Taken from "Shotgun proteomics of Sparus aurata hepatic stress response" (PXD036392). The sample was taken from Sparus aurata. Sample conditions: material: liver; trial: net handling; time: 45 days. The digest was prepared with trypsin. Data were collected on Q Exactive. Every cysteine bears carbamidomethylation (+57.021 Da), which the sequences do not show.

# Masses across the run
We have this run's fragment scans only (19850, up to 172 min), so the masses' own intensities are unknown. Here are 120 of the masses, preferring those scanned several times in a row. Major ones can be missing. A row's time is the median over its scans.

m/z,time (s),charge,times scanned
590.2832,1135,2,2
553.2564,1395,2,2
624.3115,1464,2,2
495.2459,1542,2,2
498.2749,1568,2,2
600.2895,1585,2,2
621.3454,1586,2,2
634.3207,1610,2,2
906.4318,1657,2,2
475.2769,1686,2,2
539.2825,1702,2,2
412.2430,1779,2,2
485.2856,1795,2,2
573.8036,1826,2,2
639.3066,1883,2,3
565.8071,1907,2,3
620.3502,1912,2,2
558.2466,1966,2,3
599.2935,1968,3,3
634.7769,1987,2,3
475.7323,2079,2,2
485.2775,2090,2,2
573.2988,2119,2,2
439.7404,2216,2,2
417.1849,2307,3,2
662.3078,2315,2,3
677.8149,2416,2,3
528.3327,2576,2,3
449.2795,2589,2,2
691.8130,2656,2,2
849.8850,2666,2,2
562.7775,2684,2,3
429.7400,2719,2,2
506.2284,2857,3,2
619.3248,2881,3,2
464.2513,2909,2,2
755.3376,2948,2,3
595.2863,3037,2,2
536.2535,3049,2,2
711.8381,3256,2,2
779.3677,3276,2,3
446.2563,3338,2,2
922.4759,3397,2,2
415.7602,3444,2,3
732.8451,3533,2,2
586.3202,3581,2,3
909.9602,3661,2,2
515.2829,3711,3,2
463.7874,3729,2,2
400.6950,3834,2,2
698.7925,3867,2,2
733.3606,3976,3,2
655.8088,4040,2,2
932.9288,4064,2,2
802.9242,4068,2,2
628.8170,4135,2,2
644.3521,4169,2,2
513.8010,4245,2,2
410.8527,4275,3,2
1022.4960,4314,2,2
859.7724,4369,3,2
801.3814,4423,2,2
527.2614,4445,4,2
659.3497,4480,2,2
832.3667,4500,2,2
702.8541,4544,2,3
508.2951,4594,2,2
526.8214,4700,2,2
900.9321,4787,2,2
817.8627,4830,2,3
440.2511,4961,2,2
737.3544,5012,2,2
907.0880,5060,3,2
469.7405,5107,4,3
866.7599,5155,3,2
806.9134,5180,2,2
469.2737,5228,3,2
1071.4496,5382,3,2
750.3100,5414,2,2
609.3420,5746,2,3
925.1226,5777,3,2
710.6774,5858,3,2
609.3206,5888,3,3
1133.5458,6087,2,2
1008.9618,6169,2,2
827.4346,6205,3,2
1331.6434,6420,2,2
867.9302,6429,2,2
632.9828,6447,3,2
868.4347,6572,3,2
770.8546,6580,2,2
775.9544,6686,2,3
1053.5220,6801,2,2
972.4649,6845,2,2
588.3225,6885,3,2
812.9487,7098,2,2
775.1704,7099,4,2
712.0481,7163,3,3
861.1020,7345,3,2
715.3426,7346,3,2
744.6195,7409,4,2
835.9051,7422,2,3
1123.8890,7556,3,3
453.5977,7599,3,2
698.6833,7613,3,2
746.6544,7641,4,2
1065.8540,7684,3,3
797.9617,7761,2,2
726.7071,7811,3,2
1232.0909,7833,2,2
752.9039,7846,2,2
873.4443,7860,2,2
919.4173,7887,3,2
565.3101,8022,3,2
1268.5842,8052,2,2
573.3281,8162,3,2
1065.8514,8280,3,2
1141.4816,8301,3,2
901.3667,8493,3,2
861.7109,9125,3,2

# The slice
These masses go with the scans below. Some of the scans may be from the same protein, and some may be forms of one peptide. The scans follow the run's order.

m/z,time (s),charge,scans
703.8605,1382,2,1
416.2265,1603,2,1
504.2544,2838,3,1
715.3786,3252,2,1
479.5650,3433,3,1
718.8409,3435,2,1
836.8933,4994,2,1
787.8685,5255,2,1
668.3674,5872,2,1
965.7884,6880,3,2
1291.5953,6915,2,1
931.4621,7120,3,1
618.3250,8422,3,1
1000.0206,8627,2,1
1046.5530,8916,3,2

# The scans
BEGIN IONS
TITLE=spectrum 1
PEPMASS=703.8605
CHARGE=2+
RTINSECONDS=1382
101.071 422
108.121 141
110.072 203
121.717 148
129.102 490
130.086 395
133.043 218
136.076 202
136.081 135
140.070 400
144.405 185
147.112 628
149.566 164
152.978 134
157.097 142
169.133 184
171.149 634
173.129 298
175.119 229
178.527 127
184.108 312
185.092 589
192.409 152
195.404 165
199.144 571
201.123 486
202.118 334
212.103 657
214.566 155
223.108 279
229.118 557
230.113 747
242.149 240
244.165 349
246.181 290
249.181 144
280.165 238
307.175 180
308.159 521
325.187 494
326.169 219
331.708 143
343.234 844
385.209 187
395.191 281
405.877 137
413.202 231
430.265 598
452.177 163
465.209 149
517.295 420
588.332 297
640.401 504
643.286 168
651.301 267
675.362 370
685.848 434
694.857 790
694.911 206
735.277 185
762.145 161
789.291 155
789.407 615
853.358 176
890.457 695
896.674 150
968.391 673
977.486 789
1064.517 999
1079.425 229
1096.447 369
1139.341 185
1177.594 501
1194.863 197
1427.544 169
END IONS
Peak labels: 147.112 y1, 246.181 y2, 343.234 y3, 430.265 y4, 517.295 y5, 588.332 y6, 675.362 y7, 789.407 y8, 890.457 y9, 977.486 y10, 1064.517 y11, 1177.594 y12, 230.113 b2, 129.102 y1-H2O, 130.086 y1-NH3, 212.103 b2-H2O, 325.187 b3-H2O, 326.169 b3-NH3, 413.202 b4-NH3, 101.071 a1, 202.118 a2, 694.857 precursor-H2O++, 157.097 int(SP-CO), 173.129 int(LS-CO), 185.092 int(SP), 201.123 int(LS)
Best candidate: QTLSSTNSASSPVK
ID confidence: 0.99
Lower-ranked matches: -
From: La ribonucleoprotein 1B (larp1b, A0A671XEP1)

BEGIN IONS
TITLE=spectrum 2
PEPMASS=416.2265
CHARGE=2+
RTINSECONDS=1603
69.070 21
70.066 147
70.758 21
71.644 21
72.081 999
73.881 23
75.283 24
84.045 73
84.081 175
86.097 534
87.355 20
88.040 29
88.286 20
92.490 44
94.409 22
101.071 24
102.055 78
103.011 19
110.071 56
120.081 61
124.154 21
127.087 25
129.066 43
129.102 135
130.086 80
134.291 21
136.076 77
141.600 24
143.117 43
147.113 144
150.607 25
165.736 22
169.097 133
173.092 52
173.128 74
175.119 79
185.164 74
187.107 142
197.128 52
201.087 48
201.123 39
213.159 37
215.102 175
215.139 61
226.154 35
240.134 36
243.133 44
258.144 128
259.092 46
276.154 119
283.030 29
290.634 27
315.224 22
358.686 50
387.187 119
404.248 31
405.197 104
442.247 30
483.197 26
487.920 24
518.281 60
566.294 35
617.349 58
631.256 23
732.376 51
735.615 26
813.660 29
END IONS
Peak labels: 147.113 y1, 276.154 y2, 405.197 y3, 518.281 y4, 617.349 y5, 732.376 y6, 215.102 b2, 129.102 y1-H2O, 130.086 y1-NH3, 258.144 y2-H2O, 387.187 y3-H2O, 187.107 a2, 185.164 int(VI-CO), 213.159 int(VI), 215.139 int(IE-CO), 243.133 int(IE), 259.092 int(EE), 72.081 immonium V, 84.045 immonium E-H2O, 84.081 immonium K-NH3, 86.097 immonium L/I, 88.040 immonium D, 102.055 immonium E
Best candidate: VDVIEEK
ID confidence: 0.99
Lower-ranked matches: -
From: Protein disulfide-isomerase (LOC115582785, A0A671XF93)

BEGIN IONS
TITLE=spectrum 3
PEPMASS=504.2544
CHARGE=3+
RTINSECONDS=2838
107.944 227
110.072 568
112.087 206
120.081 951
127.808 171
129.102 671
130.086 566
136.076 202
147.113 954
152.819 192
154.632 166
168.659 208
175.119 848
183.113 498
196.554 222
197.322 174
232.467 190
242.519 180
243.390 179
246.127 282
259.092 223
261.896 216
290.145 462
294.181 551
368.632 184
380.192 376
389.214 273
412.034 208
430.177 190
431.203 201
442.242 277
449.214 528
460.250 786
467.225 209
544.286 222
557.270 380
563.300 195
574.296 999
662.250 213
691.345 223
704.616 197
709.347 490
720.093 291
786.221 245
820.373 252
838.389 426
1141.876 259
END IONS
Peak labels: 175.119 y1, 290.145 y2, 389.214 y3, 460.250 y4, 574.296 y5, 691.345 y12++, 380.192 b3, 467.225 b4, 709.347 b6, 838.389 b7, 442.242 y4-H2O, 557.270 y5-NH3, 449.214 b4-H2O, 820.373 b7-H2O, 259.092 int(EE), 110.072 immonium H, 112.087 immonium R-NH3
Best candidate: EIHSLEEVNAVDR
ID confidence: 0.99
Lower-ranked matches: -
From: Endoplasmic reticulum protein 44 (ERP44, A0A671UG09)

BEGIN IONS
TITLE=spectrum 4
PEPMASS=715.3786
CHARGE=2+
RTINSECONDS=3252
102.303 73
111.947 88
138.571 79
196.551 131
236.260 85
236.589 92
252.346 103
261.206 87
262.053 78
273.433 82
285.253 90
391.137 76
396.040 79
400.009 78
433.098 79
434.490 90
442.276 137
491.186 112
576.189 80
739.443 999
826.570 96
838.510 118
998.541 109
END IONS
Peak labels: 442.276 y4, 739.443 y7, 838.510 y8, 998.541 y9
Best candidate: VSGSTCVPLSPAVR
ID confidence: 0.90
Lower-ranked matches: -
From: Calcium-transporting ATPase (si:dkey-28b4.8, A0A671UYB3)

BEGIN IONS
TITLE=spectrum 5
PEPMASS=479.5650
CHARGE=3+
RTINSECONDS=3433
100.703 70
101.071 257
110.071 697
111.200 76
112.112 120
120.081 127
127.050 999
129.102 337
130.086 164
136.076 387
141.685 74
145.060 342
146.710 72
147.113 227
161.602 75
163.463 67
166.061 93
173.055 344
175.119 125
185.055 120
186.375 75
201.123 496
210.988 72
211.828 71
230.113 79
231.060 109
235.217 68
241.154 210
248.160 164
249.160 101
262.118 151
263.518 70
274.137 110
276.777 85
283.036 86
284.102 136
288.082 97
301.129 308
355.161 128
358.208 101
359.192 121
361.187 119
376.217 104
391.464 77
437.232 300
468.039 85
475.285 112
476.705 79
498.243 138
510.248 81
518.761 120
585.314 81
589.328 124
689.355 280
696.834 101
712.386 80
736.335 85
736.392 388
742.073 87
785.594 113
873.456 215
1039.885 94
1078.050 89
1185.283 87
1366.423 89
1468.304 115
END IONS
Peak labels: 147.113 y1, 248.160 y2, 376.217 y3, 475.285 y4, 589.328 y5, 736.392 y6, 873.456 y7, 437.232 y7++, 518.761 y8++, 173.055 b2, 288.082 b3, 129.102 y1-H2O, 130.086 y1-NH3, 358.208 y3-H2O, 359.192 y3-NH3, 510.248 y8-NH3++, 145.060 a2, 361.187 int(FNV), 498.243 int(HFNV), 101.071 immonium Q, 110.071 immonium H, 120.081 immonium F, 136.076 immonium Y
Best candidate: GDDIYHFNVQTK
ID confidence: 0.99
Lower-ranked matches: -
From: Hemopexin (hpxa, A0A671W147)

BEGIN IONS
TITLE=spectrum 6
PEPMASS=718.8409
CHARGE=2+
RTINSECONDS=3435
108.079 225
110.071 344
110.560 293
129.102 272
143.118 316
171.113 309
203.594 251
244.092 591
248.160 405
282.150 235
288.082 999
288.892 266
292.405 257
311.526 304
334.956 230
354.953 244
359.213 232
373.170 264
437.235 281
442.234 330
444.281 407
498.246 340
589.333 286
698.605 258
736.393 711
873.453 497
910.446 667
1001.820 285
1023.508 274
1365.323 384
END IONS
Same neutral mass as scan 5, in a different charge state and at about the same time. The peaks in common include that scan's b3, y2, y5, y6, y7 and y7++.
Peak labels: 248.160 y2, 589.333 y5, 736.393 y6, 873.453 y7, 437.235 y7++, 288.082 b3, 129.102 y1-H2O, 498.246 int(HFNV), 110.071 immonium H
Best candidate: GDDIYHFNVQTK
ID confidence: 0.90
Lower-ranked matches: -
From: Hemopexin (hpxa, A0A671W147)

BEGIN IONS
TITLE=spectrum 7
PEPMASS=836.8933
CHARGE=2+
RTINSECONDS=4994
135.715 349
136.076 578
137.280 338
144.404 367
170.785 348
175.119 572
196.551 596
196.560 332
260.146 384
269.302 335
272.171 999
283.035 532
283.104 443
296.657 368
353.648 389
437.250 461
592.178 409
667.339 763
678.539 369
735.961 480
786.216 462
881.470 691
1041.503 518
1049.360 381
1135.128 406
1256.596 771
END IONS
Peak labels: 175.119 y1, 437.250 y3, 667.339 y5, 881.470 y7, 1041.503 y8, 1256.596 y10, 136.076 immonium Y
Best candidate: ESSLSQCTLTEYVR
ID confidence: 0.90
Lower-ranked matches: -
From: SRCR domain-containing protein (A0A671VSK2)

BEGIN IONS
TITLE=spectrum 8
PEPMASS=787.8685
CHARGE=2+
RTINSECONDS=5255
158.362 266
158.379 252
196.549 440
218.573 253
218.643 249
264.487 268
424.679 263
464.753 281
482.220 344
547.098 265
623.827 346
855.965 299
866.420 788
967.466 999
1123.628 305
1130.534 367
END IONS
Peak labels: 482.220 y3, 866.420 y7, 967.466 y8, 1130.534 y9
Best candidate: AGQTSYTGVIDCFR
ID confidence: 0.90
Lower-ranked matches: -
From: Solute carrier family 25 member 12 (SLC25A12, A0A671Z363)

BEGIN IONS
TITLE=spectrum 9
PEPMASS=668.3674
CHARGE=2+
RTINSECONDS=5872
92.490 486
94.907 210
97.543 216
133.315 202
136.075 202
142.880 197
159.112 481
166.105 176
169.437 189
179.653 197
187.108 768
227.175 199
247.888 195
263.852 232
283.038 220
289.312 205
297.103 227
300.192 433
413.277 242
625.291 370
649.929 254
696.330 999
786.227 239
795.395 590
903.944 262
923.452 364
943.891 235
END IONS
Peak labels: 625.291 y5, 696.330 y6, 795.395 y7, 923.452 y8, 187.108 b2, 300.192 b3, 413.277 b4, 159.112 a2, 227.175 int(LL), 136.075 immonium Y
Best candidate: SVLLQVAESAYR
ID confidence: 0.99
Lower-ranked matches: -
From: Solute carrier family 25 member 12 (SLC25A12, A0A671Z363)

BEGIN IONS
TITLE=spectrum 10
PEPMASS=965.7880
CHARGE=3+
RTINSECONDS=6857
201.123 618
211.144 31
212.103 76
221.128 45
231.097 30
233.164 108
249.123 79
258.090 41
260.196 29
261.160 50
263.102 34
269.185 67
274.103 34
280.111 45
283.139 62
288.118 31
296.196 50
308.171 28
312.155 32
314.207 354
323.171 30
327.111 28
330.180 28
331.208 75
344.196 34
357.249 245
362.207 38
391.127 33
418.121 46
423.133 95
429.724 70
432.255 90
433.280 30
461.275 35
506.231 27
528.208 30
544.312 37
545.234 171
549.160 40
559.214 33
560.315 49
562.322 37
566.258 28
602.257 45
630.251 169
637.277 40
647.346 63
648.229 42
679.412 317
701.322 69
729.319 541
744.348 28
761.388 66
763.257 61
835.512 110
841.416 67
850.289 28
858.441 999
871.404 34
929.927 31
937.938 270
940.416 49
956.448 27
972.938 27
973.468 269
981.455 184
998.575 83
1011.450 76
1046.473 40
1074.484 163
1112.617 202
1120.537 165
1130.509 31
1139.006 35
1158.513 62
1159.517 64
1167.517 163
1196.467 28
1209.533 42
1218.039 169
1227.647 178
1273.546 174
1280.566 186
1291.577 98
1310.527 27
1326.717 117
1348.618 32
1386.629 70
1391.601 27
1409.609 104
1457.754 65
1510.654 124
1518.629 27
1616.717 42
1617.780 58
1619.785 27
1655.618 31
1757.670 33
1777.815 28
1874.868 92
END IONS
Peak labels: 260.196 y2, 357.249 y3, 679.412 y6, 835.512 y7, 998.575 y8, 1112.617 y9, 1227.647 y10, 1326.717 y11, 1457.754 y12, 1617.780 y13, 1777.815 y14, 1874.868 y15, 937.938 y15++, 981.455 y16++, 1074.484 y18++, 1139.006 y19++, 1167.517 y20++, 1218.039 y21++, 1291.577 y22++, 201.123 b2, 314.207 b3, 461.275 b4, 562.322 b5, 972.938 y16-NH3++, 1158.513 y20-H2O++, 1209.533 y21-NH3++, 296.196 b3-H2O, 544.312 b5-H2O, 433.280 a4, 211.144 int(PL), 221.128 int(FT-CO), 233.164 int(LF-CO), 249.123 int(FT), 258.090 int(PC), 261.160 int(LF), 274.103 int(GES), 288.118 int(TGE), 323.171 int(PPQ), 344.196 int(LFT-H2O), 362.207 int(LFT), 418.121 int(PCC), 549.160 int(PCCM), 648.229 int(PCCMV), 763.257 int(PCCMVD)
Best candidate: SLLFTGEGESPCCMVDNYRPPQPLK
ID confidence: 0.99
Lower-ranked matches: -
From: Carbonic anhydrase (cahz, A0A671VMP8)
Probably mixed in: YEEHAVPNAFDITECFDPNSQTGVR/3 at m/z 966.10, with 331.208 y3, 432.255 y4, 559.214 b4, 560.315 y5, 630.251 b5, 647.346 y6, 729.319 b6, 761.388 y7, 858.441 y8, 940.416 b8, 973.468 y9, 1011.450 b9, 1120.537 y10, 1273.546 b11, 1280.566 y11, 1386.629 b12, 1409.609 y12, 1510.654 y13, 1616.717 b14

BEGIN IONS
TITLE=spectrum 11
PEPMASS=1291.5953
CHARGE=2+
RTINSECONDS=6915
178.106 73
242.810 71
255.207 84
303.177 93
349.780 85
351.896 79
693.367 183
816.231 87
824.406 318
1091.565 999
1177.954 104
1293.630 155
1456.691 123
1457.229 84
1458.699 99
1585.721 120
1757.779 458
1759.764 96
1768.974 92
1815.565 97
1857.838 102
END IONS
Peak labels: 303.177 y3, 693.367 y6, 824.406 y7, 1091.565 y10, 1293.630 y12, 1456.691 y13, 1585.721 y14, 1757.779 y16
Best candidate: LENGPTNVGDEYSDPAVMNYLGAR
ID confidence: 0.90
Lower-ranked matches: -
From: Uncharacterized protein (A0A671XAA4)

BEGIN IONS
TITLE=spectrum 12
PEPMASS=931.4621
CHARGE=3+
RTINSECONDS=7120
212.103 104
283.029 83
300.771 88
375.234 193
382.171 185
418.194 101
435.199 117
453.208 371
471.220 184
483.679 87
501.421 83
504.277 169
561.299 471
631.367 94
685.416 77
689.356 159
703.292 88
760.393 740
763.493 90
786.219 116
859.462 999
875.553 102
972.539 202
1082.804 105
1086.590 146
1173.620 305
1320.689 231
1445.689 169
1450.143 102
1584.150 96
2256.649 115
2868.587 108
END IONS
Peak labels: 375.234 y3, 504.277 y4, 561.299 y5, 689.356 y6, 760.393 y7, 859.462 y8, 972.539 y9, 1086.590 y10, 1173.620 y11, 1320.689 y12, 418.194 b5, 212.103 b3-H2O, 471.220 b6-H2O
Best candidate: AASTSAPAPASTSSGDLFSNIVAQGETVR
ID confidence: 0.90
Lower-ranked matches: -
From: Bifunctional glutamate/proline--tRNA ligase (EPRS1, A0A671YUF6)

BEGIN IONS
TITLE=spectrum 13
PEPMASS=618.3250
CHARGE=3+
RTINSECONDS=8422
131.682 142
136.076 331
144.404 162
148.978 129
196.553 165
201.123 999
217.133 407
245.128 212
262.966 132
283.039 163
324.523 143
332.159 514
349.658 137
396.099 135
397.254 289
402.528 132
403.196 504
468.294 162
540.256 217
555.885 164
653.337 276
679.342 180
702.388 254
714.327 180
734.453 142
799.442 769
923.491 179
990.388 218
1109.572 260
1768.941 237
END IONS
Peak labels: 397.254 y3, 468.294 y4, 702.388 y6, 799.442 y7, 1109.572 y9, 201.123 a2, 332.159 int(PFS), 403.196 int(PFSA), 540.256 int(PAYAH), 653.337 int(PAYAHL), 679.342 int(PFSAIY), 136.076 immonium Y
Best candidate: DIPFSAIYFPAYAHLK
ID confidence: 0.90
Lower-ranked matches: -
From: Solute carrier family 25 member 12 (SLC25A12, A0A671Z363)

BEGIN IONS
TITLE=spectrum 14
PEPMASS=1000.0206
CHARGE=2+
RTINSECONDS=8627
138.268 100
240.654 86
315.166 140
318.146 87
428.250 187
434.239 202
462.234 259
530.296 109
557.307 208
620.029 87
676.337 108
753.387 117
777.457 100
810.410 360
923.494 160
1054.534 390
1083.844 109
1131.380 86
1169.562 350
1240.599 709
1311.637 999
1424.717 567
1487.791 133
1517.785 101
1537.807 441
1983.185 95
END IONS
Peak labels: 753.387 y7, 810.410 y8, 923.494 y9, 1054.534 y10, 1169.562 y11, 1240.599 y12, 1311.637 y13, 1424.717 y14, 1537.807 y15, 462.234 b5, 557.307 b6-H2O, 434.239 a5, 315.166 int(TGGV)
Best candidate: FTGGVIIAADMLGSYGSLAR
ID confidence: 0.90
Lower-ranked matches: -
From: Proteasome subunit beta type-4 (N3, A0A024CHG3)

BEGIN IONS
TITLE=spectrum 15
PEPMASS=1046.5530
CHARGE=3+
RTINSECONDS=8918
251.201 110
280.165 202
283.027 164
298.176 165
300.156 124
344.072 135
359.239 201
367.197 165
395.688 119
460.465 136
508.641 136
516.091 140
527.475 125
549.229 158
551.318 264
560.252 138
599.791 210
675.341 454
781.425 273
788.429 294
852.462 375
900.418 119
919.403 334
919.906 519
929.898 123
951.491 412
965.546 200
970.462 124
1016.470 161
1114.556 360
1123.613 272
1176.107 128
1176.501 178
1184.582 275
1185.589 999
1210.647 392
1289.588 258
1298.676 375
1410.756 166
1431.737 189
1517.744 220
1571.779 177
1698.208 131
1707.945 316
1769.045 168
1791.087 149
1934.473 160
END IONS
Peak labels: 551.318 y5, 781.425 y7, 852.462 y8, 965.546 y9, 1123.613 y11, 1210.647 y12, 1410.756 y14, 1707.945 y17, 560.252 b5, 900.418 b8, 1184.582 b11, 1517.744 b14, 280.165 int(SPL-H2O), 298.176 int(SPL)
Best candidate: TLSEEKPDGNIFVSPLSISSALAMVYLGAK
ID confidence: 0.90
Lower-ranked matches: -
From: Leukocyte elastase inhibitor (SERPINB1, A0A671VW89)

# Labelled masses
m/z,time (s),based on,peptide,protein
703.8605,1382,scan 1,QTLSSTNSASSPVK,larp1b
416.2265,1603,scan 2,VDVIEEK,Protein disulfide-isomerase (A0A671XF93)
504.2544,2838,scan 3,EIHSLEEVNAVDR,ERP44
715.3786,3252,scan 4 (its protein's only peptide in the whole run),VSGSTCVPLSPAVR,si:dkey-28b4.8 (rests on one peptide)
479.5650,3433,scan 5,GDDIYHFNVQTK,hpxa
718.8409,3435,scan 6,GDDIYHFNVQTK,hpxa
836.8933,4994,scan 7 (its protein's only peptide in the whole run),ESSLSQCTLTEYVR,SRCR domain-containing protein (A0A671VSK2) (rests on one peptide)
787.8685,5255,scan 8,AGQTSYTGVIDCFR,SLC25A12
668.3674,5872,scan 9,SVLLQVAESAYR,SLC25A12
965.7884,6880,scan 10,SLLFTGEGESPCCMVDNYRPPQPLK,cahz
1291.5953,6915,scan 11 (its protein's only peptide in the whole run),LENGPTNVGDEYSDPAVMNYLGAR,Uncharacterized protein (A0A671XAA4) (rests on one peptide)
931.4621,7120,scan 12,AASTSAPAPASTSSGDLFSNIVAQGETVR,EPRS1
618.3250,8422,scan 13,DIPFSAIYFPAYAHLK,SLC25A12
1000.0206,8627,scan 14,FTGGVIIAADMLGSYGSLAR,Proteasome subunit beta type-4 (A0A024CHG3)
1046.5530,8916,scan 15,TLSEEKPDGNIFVSPLSISSALAMVYLGAK,SERPINB1

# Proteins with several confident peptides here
- Scans 8, 9 and 13: 3 peptides of Solute carrier family 25 member 12 (SLC25A12, A0A671Z363). These scans cover residues 319-330, 492-507 and 553-566 of its 682 residues.